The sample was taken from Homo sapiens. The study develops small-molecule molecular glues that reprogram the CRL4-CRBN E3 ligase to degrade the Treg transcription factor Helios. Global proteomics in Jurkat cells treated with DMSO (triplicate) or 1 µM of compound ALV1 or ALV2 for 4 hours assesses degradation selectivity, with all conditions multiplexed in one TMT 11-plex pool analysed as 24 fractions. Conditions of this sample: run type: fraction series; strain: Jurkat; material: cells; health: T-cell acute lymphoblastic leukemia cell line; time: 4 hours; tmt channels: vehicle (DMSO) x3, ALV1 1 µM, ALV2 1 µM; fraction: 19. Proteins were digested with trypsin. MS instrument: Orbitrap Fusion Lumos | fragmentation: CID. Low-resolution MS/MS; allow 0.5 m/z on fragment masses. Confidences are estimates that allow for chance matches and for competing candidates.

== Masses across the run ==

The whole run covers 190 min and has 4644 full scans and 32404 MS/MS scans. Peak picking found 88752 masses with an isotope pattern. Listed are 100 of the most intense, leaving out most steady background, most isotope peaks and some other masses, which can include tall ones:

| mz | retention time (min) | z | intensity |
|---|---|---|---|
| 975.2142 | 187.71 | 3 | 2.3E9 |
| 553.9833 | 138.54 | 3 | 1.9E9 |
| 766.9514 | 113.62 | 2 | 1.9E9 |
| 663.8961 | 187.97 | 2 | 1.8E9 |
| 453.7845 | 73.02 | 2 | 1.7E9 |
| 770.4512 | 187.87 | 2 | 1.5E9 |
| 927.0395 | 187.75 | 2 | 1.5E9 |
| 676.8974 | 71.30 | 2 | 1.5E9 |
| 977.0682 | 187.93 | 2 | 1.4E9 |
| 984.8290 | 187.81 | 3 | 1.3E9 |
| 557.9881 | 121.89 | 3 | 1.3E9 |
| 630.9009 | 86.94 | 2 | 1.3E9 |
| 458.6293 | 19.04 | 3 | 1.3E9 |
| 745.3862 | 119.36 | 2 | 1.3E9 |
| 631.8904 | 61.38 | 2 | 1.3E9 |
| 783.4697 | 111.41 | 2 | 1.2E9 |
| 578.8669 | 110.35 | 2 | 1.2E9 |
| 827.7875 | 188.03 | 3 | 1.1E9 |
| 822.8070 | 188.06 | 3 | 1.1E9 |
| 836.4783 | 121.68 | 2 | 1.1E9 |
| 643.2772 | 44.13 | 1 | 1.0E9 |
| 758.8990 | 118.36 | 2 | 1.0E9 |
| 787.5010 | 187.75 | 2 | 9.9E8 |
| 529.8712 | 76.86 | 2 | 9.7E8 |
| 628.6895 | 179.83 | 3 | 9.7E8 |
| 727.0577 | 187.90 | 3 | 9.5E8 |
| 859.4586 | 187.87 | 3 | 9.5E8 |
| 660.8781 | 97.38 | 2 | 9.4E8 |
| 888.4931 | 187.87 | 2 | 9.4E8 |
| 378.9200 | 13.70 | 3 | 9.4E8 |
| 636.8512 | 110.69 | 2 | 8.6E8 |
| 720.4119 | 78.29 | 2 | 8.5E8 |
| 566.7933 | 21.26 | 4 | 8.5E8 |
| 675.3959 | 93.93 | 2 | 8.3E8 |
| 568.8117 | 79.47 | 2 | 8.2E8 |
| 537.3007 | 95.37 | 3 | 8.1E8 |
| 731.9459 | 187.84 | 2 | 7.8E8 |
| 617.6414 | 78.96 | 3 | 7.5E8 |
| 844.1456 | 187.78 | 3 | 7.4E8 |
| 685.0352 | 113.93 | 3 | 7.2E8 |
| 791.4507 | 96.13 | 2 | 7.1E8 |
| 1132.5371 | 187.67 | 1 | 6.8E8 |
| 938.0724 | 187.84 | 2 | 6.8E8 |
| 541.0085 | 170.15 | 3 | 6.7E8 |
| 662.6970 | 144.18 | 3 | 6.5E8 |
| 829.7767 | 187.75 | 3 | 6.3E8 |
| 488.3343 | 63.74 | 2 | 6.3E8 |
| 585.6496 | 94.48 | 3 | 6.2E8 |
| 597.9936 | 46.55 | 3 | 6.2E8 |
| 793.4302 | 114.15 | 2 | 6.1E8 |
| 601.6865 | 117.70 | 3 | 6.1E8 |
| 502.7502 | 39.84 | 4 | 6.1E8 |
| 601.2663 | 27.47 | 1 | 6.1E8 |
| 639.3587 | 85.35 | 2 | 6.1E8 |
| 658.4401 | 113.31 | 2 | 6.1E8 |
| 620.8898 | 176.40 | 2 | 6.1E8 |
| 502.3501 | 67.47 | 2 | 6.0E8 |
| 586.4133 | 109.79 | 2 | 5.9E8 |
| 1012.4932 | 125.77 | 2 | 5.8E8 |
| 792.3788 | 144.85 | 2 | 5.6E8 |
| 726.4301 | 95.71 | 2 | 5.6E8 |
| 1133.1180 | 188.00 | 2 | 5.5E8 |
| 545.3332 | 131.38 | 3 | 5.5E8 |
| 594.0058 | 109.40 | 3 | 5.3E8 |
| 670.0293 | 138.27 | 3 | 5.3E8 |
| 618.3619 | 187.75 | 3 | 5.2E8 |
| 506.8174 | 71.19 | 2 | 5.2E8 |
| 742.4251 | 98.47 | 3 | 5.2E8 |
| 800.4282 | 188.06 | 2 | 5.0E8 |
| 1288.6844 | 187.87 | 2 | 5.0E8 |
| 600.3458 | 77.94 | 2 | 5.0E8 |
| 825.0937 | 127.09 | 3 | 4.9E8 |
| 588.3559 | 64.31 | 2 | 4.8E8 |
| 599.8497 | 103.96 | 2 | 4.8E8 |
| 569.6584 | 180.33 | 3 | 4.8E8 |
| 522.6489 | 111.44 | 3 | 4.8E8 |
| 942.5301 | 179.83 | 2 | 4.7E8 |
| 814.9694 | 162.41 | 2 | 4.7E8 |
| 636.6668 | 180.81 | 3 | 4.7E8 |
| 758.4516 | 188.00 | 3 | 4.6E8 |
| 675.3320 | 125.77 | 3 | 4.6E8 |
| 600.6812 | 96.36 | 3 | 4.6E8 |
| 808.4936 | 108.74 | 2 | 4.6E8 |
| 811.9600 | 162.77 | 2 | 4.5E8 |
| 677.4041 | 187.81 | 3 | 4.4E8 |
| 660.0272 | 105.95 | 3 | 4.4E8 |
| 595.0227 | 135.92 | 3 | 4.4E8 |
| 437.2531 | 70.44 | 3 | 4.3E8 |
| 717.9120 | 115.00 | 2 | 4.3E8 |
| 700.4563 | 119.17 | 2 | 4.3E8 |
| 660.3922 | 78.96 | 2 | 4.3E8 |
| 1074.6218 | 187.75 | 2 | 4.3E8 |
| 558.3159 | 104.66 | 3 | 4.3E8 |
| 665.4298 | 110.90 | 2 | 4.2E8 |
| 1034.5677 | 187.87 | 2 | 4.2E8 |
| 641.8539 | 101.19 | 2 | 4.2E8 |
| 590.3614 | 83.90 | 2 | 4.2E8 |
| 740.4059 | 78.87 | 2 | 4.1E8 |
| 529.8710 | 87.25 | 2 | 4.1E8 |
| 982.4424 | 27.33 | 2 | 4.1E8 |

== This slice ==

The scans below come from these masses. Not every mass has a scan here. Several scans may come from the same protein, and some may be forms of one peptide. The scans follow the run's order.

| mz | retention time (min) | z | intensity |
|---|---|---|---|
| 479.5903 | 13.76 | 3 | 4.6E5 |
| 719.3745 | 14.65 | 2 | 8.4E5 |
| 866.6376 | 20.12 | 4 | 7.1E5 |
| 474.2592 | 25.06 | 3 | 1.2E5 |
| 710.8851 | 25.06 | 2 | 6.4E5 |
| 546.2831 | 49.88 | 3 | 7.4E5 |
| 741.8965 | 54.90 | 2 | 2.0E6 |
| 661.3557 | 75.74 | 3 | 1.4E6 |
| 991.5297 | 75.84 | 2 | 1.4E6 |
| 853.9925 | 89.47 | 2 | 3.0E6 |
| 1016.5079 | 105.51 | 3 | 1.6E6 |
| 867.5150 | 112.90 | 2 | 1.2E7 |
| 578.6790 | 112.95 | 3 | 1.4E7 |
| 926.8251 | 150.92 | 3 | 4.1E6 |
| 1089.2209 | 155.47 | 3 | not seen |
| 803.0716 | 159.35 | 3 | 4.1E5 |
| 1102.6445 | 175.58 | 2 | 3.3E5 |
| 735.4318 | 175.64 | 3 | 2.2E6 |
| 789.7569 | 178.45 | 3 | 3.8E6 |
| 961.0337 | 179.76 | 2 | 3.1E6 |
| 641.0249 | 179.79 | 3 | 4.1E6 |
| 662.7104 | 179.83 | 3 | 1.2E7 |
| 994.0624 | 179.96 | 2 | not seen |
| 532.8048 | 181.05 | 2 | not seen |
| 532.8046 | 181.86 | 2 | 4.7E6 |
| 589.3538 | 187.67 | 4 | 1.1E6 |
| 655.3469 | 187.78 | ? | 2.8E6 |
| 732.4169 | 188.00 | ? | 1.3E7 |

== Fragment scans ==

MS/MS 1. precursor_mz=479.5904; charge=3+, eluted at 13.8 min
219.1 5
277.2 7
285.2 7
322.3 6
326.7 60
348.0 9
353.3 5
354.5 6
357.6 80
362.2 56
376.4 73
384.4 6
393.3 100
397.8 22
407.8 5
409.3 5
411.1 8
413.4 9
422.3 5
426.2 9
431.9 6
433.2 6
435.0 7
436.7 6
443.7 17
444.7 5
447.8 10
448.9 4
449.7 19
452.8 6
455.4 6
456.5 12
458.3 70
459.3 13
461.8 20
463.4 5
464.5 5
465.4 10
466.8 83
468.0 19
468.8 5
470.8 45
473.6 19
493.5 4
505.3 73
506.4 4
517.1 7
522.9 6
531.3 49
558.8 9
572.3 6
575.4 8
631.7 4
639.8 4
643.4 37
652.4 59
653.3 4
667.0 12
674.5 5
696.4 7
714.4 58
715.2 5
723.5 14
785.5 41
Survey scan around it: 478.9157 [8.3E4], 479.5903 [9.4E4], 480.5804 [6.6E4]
Peak annotations:
y1: 376.4
y2: 505.3
y3: 652.4
y3^2: 326.7
y4: 723.5
y4^2: 362.2
y5^2: 397.8
y7^2: 461.8
b2: 458.3
b4: 572.3
b5: 643.4
b5^2: 322.3
b6: 714.4
b6^2: 357.6
b7: 785.5
b7^2: 393.3
b8^2: 466.8
b9^2: 531.3
b6-18: 696.4
precursor-18^3: 473.6
b2 isotope: 459.3
y2 isotope: 506.4
y3 isotope: 653.3
Match: (tmt)-NNGGAAAM(ox)EK(tmt) (0.99)

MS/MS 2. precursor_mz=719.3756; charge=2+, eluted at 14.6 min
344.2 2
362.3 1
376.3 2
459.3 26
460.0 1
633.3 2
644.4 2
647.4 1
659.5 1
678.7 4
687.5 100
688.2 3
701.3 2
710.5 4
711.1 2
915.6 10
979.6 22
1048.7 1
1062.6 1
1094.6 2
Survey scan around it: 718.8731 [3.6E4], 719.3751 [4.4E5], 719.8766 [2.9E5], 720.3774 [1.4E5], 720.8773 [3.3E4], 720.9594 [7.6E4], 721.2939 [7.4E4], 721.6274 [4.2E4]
Peak annotations:
y1: 376.3
y8: 979.6
b1: 344.2
b2: 459.3
b5: 644.4
b9: 1062.6
b8-18: 915.6
a6: 687.5
precursor-18^2: 710.5
Match: (tmt)-NN(deam)GGAAAM(ox)EK(tmt) (0.65)

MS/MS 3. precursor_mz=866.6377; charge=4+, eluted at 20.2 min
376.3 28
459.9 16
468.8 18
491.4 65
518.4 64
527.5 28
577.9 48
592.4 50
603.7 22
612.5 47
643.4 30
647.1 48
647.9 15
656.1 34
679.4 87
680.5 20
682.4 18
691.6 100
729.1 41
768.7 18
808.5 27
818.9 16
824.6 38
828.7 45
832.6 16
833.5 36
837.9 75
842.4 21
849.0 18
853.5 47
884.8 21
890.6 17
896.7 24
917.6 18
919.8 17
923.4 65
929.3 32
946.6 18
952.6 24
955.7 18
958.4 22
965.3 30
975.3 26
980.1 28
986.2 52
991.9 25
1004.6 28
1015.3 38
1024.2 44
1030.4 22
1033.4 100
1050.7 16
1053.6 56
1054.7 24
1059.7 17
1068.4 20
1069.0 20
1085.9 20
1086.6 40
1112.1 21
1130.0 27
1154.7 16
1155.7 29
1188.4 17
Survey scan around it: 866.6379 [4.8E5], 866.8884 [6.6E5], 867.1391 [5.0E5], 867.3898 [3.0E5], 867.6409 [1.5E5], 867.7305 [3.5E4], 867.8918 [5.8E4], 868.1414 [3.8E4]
Peak annotations:
y5: 808.5
y7: 952.6
y13^2: 832.6
y14^2: 896.7
y16^2: 1004.6
y17^2: 1033.4
y18^2: 1068.4
y19^2: 1112.1
y20^2: 1155.7
b7: 853.5
b9: 1053.6
b10: 1154.7
b18^2: 965.3
y16-98^2: 955.7
y18-18^2: 1059.7
y1 or a2: 376.3
y2 or b3: 491.4
y3 or b4: 592.4
y4 or b5: 679.4
precursor-98^4: 842.4
b9 isotope: 1054.7
Match: (tmt)-SSSTSSSTVTSSAGSEQQNQSSS(ph)GSESTDK(tmt) (0.35) / (tmt)-SSSTSSSTVTSSAGSEQQNQSS(ph)SGSESTDK(tmt) (0.30) / (tmt)-SSSTSSSTVTSSAGSEQQNQSSSGS(ph)ESTDK(tmt) (0.15) / (tmt)-SSSTSSSTVTSSAGSEQQNQS(ph)SSGSESTDK(tmt) (0.10)
The doubt is over which residue is modified.

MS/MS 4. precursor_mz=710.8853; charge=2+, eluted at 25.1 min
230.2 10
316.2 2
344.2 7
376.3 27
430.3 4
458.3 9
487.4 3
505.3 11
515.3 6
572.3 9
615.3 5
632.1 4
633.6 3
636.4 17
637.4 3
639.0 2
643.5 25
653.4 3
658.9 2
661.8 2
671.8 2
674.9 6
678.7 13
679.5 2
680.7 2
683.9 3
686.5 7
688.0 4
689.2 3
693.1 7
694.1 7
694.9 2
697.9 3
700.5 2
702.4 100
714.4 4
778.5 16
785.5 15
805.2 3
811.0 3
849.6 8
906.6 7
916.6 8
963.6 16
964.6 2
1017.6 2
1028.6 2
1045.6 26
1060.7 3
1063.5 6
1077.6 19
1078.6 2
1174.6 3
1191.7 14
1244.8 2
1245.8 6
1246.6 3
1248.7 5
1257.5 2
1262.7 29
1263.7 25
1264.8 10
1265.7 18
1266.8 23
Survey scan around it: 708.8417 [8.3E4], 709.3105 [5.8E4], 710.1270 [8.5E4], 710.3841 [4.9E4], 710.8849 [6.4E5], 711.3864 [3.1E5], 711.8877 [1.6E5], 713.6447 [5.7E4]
Relative to scan 1, this peptide measures about 15.99 Da lighter. Shared peaks include that scan's b2, b4, b5, b6, b7, y1 and y2. Moved by the same mass: scan 1's y3 to 636.4.
Peak annotations:
y1: 376.3
y2: 505.3
y3: 636.4
y5: 778.5
y6: 849.6
y7: 906.6
y8: 963.6
y9: 1077.6
b1: 344.2
b2: 458.3
b3: 515.3
b4: 572.3
b5: 643.5
b6: 714.4
b7: 785.5
b8: 916.6
b9: 1045.6
y9-17: 1060.7
b9-17: 1028.6
a1: 316.2
a2: 430.3
a6: 686.5
a9: 1017.6
precursor-18^2: 702.4
y3 isotope: 637.4
y8 isotope: 964.6
y9 isotope: 1078.6
Match: (tmt)-NNGGAAAMEK(tmt) (0.99)

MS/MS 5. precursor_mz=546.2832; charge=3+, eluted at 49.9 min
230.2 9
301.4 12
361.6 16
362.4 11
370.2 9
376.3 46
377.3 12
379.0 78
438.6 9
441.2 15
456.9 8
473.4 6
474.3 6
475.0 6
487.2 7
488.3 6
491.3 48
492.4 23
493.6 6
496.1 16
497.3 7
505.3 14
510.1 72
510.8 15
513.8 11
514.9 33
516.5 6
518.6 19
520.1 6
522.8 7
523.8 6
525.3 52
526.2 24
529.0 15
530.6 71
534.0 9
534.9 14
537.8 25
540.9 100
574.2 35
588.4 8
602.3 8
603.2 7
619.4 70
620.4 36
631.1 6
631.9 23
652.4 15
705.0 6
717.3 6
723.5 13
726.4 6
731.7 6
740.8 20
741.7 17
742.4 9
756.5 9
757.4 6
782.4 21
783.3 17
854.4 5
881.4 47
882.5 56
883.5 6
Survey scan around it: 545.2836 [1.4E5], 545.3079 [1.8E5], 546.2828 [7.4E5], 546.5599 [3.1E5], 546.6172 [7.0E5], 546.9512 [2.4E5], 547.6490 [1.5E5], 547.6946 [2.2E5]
Peak annotations:
y1: 376.3
y2: 491.3
y3: 619.4
y4: 756.5
y4^2: 379.0
y6^2: 456.9
y7^2: 530.6
b5: 782.4
b6: 881.4
b6^2: 441.2
b7^2: 510.1
b8^2: 574.2
y3-17: 602.3
y1 isotope: 377.3
y3 isotope: 620.4
y4 isotope: 757.4
Match: (tmt)-C(cam)MGFGVHQDK(tmt) (0.99)

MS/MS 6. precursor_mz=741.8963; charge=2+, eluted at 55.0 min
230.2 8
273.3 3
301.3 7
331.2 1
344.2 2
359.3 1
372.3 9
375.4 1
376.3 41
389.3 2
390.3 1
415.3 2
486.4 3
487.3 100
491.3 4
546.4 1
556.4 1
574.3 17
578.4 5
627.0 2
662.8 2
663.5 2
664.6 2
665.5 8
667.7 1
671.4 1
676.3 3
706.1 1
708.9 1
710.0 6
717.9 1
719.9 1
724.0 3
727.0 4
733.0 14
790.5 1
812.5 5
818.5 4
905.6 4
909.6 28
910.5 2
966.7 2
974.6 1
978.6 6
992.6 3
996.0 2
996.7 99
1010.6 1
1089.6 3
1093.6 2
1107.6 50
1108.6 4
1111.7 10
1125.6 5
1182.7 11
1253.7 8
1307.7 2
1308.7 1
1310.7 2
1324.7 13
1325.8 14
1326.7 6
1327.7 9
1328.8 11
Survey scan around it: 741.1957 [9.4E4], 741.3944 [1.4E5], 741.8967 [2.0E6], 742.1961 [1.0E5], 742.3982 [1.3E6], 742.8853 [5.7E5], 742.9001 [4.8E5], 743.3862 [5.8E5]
Peak annotations:
y1: 376.3
y2: 491.3
y3: 578.4
y4: 665.5
y5: 812.5
y6: 909.6
y7: 996.7
y8: 1111.7
y9: 1182.7
b1: 301.3
b2: 372.3
b3: 487.3
b4: 574.3
b5: 671.4
b6: 818.5
b7: 905.6
b8: 992.6
b9: 1107.6
y7-18: 978.6
b8-18: 974.6
b9-18: 1089.6
a1: 273.3
precursor-18^2: 733.0
y6 isotope: 910.5
b9 isotope: 1108.6
Match: (tmt)-AADSPFSSDK(tmt) (0.99)

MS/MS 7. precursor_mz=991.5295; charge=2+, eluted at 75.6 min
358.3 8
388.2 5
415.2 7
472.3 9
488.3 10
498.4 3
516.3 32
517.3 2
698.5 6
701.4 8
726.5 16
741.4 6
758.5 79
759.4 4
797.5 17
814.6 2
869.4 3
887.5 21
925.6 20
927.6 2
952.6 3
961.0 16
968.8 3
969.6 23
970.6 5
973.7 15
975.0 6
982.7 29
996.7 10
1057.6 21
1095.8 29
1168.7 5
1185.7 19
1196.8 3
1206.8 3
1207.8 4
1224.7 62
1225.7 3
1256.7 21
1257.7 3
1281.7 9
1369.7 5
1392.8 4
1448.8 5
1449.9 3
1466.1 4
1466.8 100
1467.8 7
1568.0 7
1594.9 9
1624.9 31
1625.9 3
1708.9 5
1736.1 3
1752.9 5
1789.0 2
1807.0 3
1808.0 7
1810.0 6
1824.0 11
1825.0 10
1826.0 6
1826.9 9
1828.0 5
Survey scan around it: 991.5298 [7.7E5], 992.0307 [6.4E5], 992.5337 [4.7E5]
Peak annotations:
y3: 388.2
y4: 517.3
y6: 701.4
y7: 758.5
y8: 887.5
y10: 1057.6
y11: 1185.7
y12: 1256.7
y13: 1369.7
y14: 1466.8
y15: 1568.0
y16: 1624.9
b1: 358.3
b2: 415.2
b3: 516.3
b5: 726.5
b6: 797.5
b7: 925.6
b8: 996.7
b9: 1095.8
b10: 1224.7
b11: 1281.7
b14: 1594.9
b15: 1708.9
b16: 1808.0
y7-17: 741.4
y8-18: 869.4
y9-17: 969.6
y11-17: 1168.7
b3-18: 498.4
b10-18: 1206.8
b10-17: 1207.8
a3: 488.3
a5: 698.5
a10: 1196.8
precursor-18^2: 982.7
y7 isotope: 759.4
y9-17 isotope: 970.6
b10 isotope: 1225.7
y12 isotope: 1257.7
y14 isotope: 1467.8
y16 isotope: 1625.9
Match: (tmt)-QGTPLAQAVEGPSENVR (0.99)

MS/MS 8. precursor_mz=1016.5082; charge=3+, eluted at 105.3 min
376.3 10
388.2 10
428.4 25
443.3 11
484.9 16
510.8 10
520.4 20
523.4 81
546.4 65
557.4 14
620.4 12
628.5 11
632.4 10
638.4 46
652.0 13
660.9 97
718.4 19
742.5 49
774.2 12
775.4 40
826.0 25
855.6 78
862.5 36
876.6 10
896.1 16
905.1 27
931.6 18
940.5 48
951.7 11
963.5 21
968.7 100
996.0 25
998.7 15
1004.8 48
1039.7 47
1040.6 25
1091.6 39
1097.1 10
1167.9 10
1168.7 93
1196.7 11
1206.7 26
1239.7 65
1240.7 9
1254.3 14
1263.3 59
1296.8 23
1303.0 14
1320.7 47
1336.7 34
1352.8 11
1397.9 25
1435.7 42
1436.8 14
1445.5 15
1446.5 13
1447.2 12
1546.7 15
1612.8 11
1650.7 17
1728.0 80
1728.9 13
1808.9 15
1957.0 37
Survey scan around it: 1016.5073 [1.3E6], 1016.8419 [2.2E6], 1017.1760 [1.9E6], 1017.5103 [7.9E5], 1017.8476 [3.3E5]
Peak annotations:
y1: 376.3
y2: 523.4
y3: 638.4
y4: 775.4
y4^2: 388.2
y5: 862.5
y6: 963.5
y7^2: 510.8
y8: 1091.6
y8^2: 546.4
y9: 1206.7
y10^2: 632.4
y11: 1320.7
y11^2: 660.9
y12: 1435.7
y12^2: 718.4
y14: 1650.7
y14^2: 826.0
y15^2: 876.6
y16: 1808.9
y16^2: 905.1
y17^2: 940.5
y18^2: 1004.8
y20^2: 1097.1
y24^2: 1303.0
y25^2: 1352.8
b2: 443.3
b3: 557.4
b4: 628.5
b5: 742.5
b6: 855.6
b6^2: 428.4
b7: 968.7
b7^2: 484.9
b8: 1039.7
b8^2: 520.4
b9: 1168.7
b10: 1239.7
b11: 1296.8
b12: 1397.9
b14: 1612.8
b15: 1728.0
b18: 1957.0
b24^2: 1263.3
b25^2: 1336.7
y16-18^2: 896.1
y17-18^2: 931.6
y18-18^2: 996.0
b23-18^2: 1196.7
b24-18^2: 1254.3
y3-18 or b10^2: 620.4
b10 isotope: 1240.7
y12 isotope: 1436.8
b15 isotope: 1728.9
Match: (tmt)-NVNANLLAEAGTSQDGGDAGTSHDFK(tmt) (0.99)

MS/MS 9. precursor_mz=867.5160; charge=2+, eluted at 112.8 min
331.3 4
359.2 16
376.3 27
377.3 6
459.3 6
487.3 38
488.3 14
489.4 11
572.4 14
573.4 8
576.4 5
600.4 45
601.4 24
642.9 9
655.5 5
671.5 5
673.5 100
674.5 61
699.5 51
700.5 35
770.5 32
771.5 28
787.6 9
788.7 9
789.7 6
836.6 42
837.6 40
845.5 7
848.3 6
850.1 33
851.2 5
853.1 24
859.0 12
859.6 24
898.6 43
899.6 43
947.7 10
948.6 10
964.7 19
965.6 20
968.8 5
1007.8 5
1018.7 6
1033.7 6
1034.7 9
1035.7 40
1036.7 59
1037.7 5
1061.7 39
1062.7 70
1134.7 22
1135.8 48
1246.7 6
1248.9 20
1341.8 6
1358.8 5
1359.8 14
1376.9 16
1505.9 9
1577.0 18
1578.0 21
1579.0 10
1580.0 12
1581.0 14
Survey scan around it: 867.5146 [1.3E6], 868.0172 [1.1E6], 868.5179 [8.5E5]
Peak annotations:
y1: 376.3
y2: 489.4
y3: 576.4
y4: 673.5
y5: 836.6
y6: 964.7
y7: 1035.7
y8: 1134.7
b1: 359.2
b2: 487.3
b3: 600.4
b4: 699.5
b5: 770.5
b6: 898.6
b7: 1061.7
b10: 1358.8
y4-18: 655.5
y6-17: 947.7
y7-17: 1018.7
b10-17: 1341.8
a1: 331.3
a2: 459.3
a3: 572.4
a4: 671.5
a7: 1033.7
y1 isotope: 377.3
b2 isotope: 488.3
Match: (tmt)-EQIVAQYPSLK(tmt) (0.99)

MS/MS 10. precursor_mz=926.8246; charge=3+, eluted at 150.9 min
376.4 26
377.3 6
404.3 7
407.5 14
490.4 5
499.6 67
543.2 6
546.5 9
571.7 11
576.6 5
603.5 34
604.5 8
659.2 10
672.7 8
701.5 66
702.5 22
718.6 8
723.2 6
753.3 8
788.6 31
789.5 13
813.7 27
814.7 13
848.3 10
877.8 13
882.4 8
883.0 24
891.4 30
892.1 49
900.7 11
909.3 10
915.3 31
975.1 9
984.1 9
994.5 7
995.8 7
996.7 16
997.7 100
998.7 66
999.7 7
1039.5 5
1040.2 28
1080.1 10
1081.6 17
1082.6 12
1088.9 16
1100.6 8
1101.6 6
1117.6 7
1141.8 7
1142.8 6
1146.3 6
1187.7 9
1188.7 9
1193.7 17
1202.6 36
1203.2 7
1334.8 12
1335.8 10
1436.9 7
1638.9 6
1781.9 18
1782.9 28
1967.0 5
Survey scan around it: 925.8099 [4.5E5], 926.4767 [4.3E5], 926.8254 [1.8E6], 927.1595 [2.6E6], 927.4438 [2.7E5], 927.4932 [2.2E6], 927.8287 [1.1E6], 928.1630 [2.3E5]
Peak annotations:
y1: 376.4
y3: 546.5
y4: 603.5
y6: 813.7
y6^2: 407.5
y7: 900.7
y8: 997.7
y8^2: 499.6
y9^2: 543.2
y10: 1141.8
y10^2: 571.7
y12^2: 672.7
y13^2: 723.2
y19^2: 1039.5
b2: 404.3
b5: 701.5
b6: 788.6
b9: 1100.6
b10: 1187.7
b11: 1334.8
b12^2: 718.6
b15^2: 848.3
b16: 1781.9
b20^2: 1088.9
b23^2: 1202.6
b13-18^2: 753.3
y1 isotope: 377.3
y4 isotope: 604.5
b5 isotope: 702.5
b6 isotope: 789.5
y6 isotope: 814.7
y8 isotope: 998.7
b9 isotope: 1101.6
y10 isotope: 1142.8
b11 isotope: 1335.8
Match: (tmt)-SSPSISPNTSFTSDGSPSPLGGIK(tmt) (0.99)

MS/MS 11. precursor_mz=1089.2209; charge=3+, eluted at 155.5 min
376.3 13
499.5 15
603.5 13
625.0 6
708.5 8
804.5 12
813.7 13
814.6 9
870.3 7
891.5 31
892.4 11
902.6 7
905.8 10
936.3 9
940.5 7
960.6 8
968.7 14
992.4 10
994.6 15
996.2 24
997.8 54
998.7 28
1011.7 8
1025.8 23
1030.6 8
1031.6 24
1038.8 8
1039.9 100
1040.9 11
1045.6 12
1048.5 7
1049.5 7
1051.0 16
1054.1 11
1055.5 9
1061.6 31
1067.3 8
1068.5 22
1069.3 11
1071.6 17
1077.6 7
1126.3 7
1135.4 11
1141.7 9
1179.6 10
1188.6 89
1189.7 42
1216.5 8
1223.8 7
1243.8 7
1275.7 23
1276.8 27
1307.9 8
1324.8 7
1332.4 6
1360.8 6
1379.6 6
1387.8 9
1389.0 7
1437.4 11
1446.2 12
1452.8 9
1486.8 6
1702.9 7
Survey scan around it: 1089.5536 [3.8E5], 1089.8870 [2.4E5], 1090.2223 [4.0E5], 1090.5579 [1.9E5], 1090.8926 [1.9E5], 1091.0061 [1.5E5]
Relative to scan 10, this peptide measures about 487.19 Da heavier. Recurring here: scan 10's y1, y4, y6, y8, y8^2, y10 and y19^2. Moved by the same mass, divided by the ion's charge: scan 10's b2 to 891.5 (b6 here), b5 to 1188.6 (b9 here), b23^2 to 1446.2 (b27^2 here).
Peak annotations:
y1: 376.3
y4: 603.5
y6: 813.7
y8: 997.8
y8^2: 499.5
y10: 1141.7
y18^2: 996.2
y19^2: 1039.9
b5: 804.5
b6: 891.5
b9: 1188.6
b12: 1486.8
b20^2: 1135.4
b25^2: 1360.8
b27^2: 1446.2
y19-18^2: 1030.6
b15-18^2: 902.6
b18-18^2: 1054.1
b20-18^2: 1126.3
b10 or b23^2: 1275.7
b6 isotope: 892.4
y8 isotope: 998.7
b9 isotope: 1189.7
Match: (tmt)-MQNNSSPSISPNTSFTSDGSPSPLGGIK(tmt) (0.90)

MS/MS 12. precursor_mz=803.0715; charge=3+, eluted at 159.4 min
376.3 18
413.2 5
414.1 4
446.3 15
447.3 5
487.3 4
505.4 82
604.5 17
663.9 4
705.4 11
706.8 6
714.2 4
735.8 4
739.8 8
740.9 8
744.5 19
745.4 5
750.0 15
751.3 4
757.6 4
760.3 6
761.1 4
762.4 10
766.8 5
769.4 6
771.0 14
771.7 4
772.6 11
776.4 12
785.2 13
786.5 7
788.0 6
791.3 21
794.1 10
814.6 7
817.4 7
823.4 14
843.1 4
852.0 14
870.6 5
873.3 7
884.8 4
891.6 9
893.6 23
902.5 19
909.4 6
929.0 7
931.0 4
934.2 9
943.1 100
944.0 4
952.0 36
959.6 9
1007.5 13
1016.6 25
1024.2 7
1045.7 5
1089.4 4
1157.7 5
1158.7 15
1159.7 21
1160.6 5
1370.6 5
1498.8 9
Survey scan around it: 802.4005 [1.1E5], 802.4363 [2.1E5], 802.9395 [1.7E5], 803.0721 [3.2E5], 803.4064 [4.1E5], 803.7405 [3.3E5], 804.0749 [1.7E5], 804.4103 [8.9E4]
Peak annotations:
y1: 376.3
y2: 505.4
y3: 604.5
y4: 705.4
y5: 762.4
y6: 909.4
y11^2: 769.4
b13: 1370.6
b14: 1498.8
b14^2: 750.0
b15^2: 823.4
b16^2: 852.0
b17^2: 902.5
b18^2: 952.0
b19^2: 1016.6
y2-18: 487.3
y5-18: 744.5
y14-18^2: 931.0
y15-18^2: 959.6
y16-18^2: 1024.2
b17-18^2: 893.6
b18-18^2: 943.1
b19-18^2: 1007.5
y5-18 isotope: 745.4
Match: GDVAEGDLIEHFSQFGTVEK(tmt) (0.90)

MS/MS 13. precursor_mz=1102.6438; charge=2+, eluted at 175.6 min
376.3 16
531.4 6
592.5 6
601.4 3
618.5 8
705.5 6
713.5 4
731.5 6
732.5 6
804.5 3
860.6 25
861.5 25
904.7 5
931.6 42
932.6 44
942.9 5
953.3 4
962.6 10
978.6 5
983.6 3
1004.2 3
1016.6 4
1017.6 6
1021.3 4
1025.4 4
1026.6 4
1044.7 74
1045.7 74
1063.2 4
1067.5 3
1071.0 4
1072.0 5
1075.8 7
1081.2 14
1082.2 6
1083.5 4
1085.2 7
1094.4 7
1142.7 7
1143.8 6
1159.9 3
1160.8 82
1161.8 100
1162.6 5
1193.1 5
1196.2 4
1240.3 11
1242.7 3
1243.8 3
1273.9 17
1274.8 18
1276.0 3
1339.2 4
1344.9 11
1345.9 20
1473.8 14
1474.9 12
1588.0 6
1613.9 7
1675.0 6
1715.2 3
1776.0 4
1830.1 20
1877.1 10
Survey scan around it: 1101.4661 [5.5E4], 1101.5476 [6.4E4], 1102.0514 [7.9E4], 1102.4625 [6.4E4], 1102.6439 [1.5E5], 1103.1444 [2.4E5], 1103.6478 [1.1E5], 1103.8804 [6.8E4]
Peak annotations:
y1: 376.3
y3: 592.5
y4: 705.5
y5: 804.5
y7: 962.6
y9: 1160.8
y10: 1273.9
y11: 1344.9
y12: 1473.8
b3: 531.4
b4: 618.5
b5: 731.5
b6: 860.6
b7: 931.6
b8: 1044.7
b10: 1242.7
y9-18: 1142.7
b4-17: 601.4
b5-18: 713.5
b8-18: 1026.6
a8: 1016.6
y12 isotope: 1474.9
Match: (tmt)-VTTSLEALPTGTVLTDK(tmt) (0.98)

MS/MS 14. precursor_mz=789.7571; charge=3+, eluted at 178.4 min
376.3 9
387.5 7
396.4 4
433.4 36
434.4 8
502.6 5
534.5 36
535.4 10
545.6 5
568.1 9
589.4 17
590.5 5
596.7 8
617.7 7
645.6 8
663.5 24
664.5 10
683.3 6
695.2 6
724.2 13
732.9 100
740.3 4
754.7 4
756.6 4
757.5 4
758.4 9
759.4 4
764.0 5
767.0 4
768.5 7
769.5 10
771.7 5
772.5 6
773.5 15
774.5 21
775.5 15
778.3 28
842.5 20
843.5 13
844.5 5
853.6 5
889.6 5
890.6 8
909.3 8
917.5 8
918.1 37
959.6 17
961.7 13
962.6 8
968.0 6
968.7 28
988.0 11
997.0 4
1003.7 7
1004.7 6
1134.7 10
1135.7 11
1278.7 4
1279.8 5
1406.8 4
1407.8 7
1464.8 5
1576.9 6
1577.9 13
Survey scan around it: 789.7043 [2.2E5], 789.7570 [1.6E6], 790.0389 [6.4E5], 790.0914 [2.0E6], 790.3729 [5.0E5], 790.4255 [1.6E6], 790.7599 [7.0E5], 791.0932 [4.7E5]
Peak annotations:
y1: 376.3
y2: 433.4
y3: 534.5
y4: 663.5
y5^2: 396.4
y7: 961.7
y8^2: 545.6
y10^2: 617.7
y12^2: 740.3
b5: 889.6
b6: 1003.7
b7: 1134.7
b7^2: 568.1
b8^2: 596.7
b9: 1278.7
b10: 1406.8
b11^2: 732.9
b12: 1576.9
b14^2: 917.5
b15^2: 968.0
y4-18: 645.6
y5-18: 773.5
y5-17: 774.5
y2 isotope: 434.4
y3 isotope: 535.4
y4 isotope: 664.5
y7 isotope: 962.6
Match: (tmt)-VFIWNNMGSQGIQETGK(tmt) (0.99)

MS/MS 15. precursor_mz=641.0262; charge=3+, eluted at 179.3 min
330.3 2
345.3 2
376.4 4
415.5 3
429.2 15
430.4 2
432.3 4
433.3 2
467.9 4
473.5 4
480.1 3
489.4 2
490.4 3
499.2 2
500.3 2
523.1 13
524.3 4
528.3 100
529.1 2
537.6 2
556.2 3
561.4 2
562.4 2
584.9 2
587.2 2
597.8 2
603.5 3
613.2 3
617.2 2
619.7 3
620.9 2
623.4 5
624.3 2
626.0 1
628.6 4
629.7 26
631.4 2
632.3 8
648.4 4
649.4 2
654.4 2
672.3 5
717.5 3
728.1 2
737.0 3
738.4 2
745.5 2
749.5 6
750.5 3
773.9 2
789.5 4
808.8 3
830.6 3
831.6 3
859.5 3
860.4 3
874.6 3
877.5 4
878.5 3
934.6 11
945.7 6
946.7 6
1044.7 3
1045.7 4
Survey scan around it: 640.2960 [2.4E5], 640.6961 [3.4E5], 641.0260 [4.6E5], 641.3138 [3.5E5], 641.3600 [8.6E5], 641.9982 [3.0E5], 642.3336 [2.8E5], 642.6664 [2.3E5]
Peak annotations:
y4: 432.3
y6: 648.4
y7: 749.5
y8: 877.5
b2: 490.4
b3: 603.5
b5: 717.5
b6: 830.6
b7: 945.7
b8: 1044.7
b8^2: 523.1
b12^2: 745.5
y7 isotope: 750.5
Match: (tmt)-LFIGGLN(deam)VQTSESGLR (0.85)

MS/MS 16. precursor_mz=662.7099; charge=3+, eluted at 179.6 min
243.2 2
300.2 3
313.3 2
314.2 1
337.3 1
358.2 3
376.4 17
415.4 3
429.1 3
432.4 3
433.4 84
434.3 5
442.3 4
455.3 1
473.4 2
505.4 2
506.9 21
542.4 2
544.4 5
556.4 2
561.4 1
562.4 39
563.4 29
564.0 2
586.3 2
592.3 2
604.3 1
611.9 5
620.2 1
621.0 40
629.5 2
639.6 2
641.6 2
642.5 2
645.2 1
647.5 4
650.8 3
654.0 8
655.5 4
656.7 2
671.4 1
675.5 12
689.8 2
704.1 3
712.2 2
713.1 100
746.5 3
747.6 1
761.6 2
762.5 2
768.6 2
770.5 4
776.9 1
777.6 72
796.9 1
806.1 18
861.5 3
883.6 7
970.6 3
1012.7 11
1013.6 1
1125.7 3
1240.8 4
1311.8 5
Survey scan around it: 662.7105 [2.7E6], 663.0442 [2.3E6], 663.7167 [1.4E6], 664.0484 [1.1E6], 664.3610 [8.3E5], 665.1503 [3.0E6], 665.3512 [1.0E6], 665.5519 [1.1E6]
Peak annotations:
y1: 376.4
y2: 433.4
y3: 562.4
y4: 675.5
y5: 746.5
y6: 861.5
b5: 655.5
b6: 770.5
b7: 883.6
b7^2: 442.3
b8: 1012.7
b8^2: 506.9
b9: 1125.7
b10: 1240.8
b10^2: 621.0
b11: 1311.8
b12^2: 713.1
b13^2: 777.6
b14^2: 806.1
y2-18: 415.4
b10-18^2: 611.9
b11-18^2: 647.5
b12-18^2: 704.1
b13-18^2: 768.6
y2 isotope: 434.3
y5 isotope: 747.6
b8 isotope: 1013.6
Match: (tmt)-GPATVDLELDALEGK(tmt) (0.99)

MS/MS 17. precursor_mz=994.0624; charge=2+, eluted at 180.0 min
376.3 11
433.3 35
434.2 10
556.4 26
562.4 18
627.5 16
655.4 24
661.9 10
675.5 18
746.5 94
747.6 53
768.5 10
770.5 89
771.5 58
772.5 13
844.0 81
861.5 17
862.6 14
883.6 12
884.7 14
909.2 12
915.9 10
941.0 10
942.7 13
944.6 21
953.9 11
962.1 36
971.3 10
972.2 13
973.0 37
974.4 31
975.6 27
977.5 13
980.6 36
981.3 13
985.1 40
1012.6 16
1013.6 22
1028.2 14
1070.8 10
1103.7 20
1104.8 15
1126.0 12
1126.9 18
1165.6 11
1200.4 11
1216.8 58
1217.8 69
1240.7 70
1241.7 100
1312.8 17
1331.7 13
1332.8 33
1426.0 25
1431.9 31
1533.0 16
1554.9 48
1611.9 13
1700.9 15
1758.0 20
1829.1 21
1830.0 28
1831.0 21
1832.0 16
Peak annotations:
y1: 376.3
y2: 433.3
y3: 562.4
y4: 675.5
y5: 746.5
y6: 861.5
y7: 974.4
y8: 1103.7
y9: 1216.8
y10: 1331.7
b4: 556.4
b5: 655.4
b6: 770.5
b7: 883.6
b8: 1012.6
b10: 1240.7
a5: 627.5
y2 isotope: 434.2
y5 isotope: 747.6
y8 isotope: 1104.8
Match: (tmt)-GPATVDLELDALEGK(tmt) via the M+1 peak (0.99)

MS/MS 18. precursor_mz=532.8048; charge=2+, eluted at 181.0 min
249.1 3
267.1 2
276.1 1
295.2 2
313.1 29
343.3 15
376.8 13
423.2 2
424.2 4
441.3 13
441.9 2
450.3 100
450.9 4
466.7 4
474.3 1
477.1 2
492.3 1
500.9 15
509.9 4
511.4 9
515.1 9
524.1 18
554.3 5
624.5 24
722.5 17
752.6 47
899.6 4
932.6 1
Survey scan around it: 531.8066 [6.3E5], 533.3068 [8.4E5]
Peak annotations:
y2: 313.1
y3: 441.3
y4: 554.3
y6: 722.5
b1: 343.3
b3: 511.4
b4: 624.5
b5: 752.6
b6: 899.6
y2-18: 295.2
y3-18: 423.2
y3-17: 424.2
precursor-18^2: 524.1
Match: (tmt)-LPALQM(ox)F (0.99)

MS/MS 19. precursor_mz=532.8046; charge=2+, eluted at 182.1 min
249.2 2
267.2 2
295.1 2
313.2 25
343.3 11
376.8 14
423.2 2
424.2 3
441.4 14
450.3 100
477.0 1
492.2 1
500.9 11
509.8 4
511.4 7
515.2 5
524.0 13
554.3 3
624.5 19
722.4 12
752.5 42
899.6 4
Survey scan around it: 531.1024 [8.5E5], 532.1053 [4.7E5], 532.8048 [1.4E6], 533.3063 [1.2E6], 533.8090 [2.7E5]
The same precursor as scan 18. Recurring here: scan 18's b3, b4, b5, b6, y2, y3, y4 and y6.
Peak annotations:
y2: 313.2
y3: 441.4
y4: 554.3
y6: 722.4
b1: 343.3
b3: 511.4
b4: 624.5
b5: 752.5
b6: 899.6
y2-18: 295.1
y3-18: 423.2
y3-17: 424.2
precursor-18^2: 524.0
Match: (tmt)-LPALQM(ox)F (0.99)

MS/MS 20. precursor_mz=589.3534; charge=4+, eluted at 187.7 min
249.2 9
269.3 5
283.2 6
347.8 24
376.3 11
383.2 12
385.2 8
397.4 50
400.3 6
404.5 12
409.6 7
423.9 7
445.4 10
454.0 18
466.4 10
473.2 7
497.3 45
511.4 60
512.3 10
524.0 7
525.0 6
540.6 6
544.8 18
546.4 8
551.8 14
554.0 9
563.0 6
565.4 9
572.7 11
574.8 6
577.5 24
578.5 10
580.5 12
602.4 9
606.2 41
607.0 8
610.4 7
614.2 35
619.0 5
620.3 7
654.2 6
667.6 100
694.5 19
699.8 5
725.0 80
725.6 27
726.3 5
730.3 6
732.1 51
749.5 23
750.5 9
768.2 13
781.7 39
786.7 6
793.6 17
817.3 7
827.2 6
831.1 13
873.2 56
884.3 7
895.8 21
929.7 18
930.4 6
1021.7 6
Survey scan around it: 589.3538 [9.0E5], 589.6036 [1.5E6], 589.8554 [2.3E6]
Peak annotations:
y3: 400.3
y4: 497.3
y4^2: 249.2
y5: 610.4
y10^2: 619.0
y11^2: 667.6
y12^2: 725.0
y13^2: 781.7
y14^2: 831.1
y15^2: 895.8
b2: 466.4
b3: 565.4
b3^2: 283.2
b4^2: 347.8
b5: 793.6
b5^2: 397.4
b6^2: 454.0
b7: 1021.7
b7^2: 511.4
b11^2: 768.2
b13^2: 873.2
b14^2: 929.7
y3-17: 383.2
b4 or b10^2: 694.5
Match: (tmt)-HVVEVLDPIRFPLLPPQR (0.99)

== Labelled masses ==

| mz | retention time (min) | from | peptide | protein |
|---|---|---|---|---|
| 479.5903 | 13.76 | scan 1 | (tmt)-NNGGAAAM(ox)EK(tmt) | PSAT1 |
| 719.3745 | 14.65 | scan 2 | (tmt)-NN(deam)GGAAAM(ox)EK(tmt) (uncertain) | PSAT1, if the peptide is right |
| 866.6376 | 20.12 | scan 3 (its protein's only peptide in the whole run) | (tmt)-SSSTSSSTVTSSAGSEQQNQSSS(ph)GSESTDK(tmt) (site uncertain) | RYBP (rests on one peptide) |
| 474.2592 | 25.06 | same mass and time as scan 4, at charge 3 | (tmt)-NNGGAAAMEK(tmt) | PSAT1 |
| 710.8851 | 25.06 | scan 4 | (tmt)-NNGGAAAMEK(tmt) | PSAT1 |
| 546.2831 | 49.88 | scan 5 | (tmt)-C(cam)MGFGVHQDK(tmt) | VRK3 |
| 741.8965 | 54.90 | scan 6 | (tmt)-AADSPFSSDK(tmt) | IPP |
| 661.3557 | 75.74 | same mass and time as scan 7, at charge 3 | (tmt)-QGTPLAQAVEGPSENVR | UQCRC1 |
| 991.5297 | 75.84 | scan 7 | (tmt)-QGTPLAQAVEGPSENVR | UQCRC1 |
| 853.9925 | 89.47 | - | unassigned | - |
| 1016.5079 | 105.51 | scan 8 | (tmt)-NVNANLLAEAGTSQDGGDAGTSHDFK(tmt) | ZBTB10 |
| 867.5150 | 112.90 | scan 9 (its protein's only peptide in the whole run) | (tmt)-EQIVAQYPSLK(tmt) | FAM111A (rests on one peptide) |
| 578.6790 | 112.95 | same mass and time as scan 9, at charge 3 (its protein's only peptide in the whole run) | (tmt)-EQIVAQYPSLK(tmt) | FAM111A (rests on one peptide) |
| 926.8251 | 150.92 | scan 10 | (tmt)-SSPSISPNTSFTSDGSPSPLGGIK(tmt) | XRN2 |
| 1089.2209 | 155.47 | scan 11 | (tmt)-MQNNSSPSISPNTSFTSDGSPSPLGGIK(tmt) | XRN2 |
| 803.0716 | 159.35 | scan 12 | GDVAEGDLIEHFSQFGTVEK(tmt) | HNRNPA0 |
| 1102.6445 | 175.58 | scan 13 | (tmt)-VTTSLEALPTGTVLTDK(tmt) | VRK3 |
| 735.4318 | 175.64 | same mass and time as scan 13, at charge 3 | (tmt)-VTTSLEALPTGTVLTDK(tmt) | VRK3 |
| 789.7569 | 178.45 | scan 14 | (tmt)-VFIWNNMGSQGIQETGK(tmt) | ZBTB10 |
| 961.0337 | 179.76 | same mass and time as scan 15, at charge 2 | (tmt)-LFIGGLN(deam)VQTSESGLR | HNRNPA0 |
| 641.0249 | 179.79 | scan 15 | (tmt)-LFIGGLN(deam)VQTSESGLR | HNRNPA0 |
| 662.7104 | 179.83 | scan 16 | (tmt)-GPATVDLELDALEGK(tmt) | ZBTB10 |
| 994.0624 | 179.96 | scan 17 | (tmt)-GPATVDLELDALEGK(tmt) via the M+1 peak | ZBTB10 |
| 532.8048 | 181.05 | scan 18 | (tmt)-LPALQM(ox)F | MPP1 |
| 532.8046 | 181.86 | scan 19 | (tmt)-LPALQM(ox)F | MPP1 |
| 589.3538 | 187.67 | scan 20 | (tmt)-HVVEVLDPIRFPLLPPQR | IPP |
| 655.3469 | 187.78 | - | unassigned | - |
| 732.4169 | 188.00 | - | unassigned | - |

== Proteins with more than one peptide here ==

- Scans 5 and 13: 2 peptides of Serine/threonine-protein kinase VRK3 (VRK3, Q8IV63). These scans cover residues 145-161 and 244-253 of its 474 residues.
- Scans 6 and 20: 2 peptides of Actin-binding protein IPP (IPP, Q9Y573). These scans cover residues 9-18 and 218-235 of its 584 residues.
- Scans 8, 14, 16 and 17: 3 peptides of Zinc finger and BTB domain-containing protein 10 (ZBTB10, Q96DT7). These scans cover residues 157-171, 557-573 and 635-660 of its 871 residues.
- Scans 10 and 11: 2 peptides of 5'-3' exoribonuclease 2 (XRN2, Q9H0D6). These scans cover residues 466-493 of its 950 residues.
- Scans 12 and 15: 2 peptides of Heterogeneous nuclear ribonucleoprotein A0 (HNRNPA0, Q13151). These scans cover residues 9-24 and 107-126 of its 305 residues.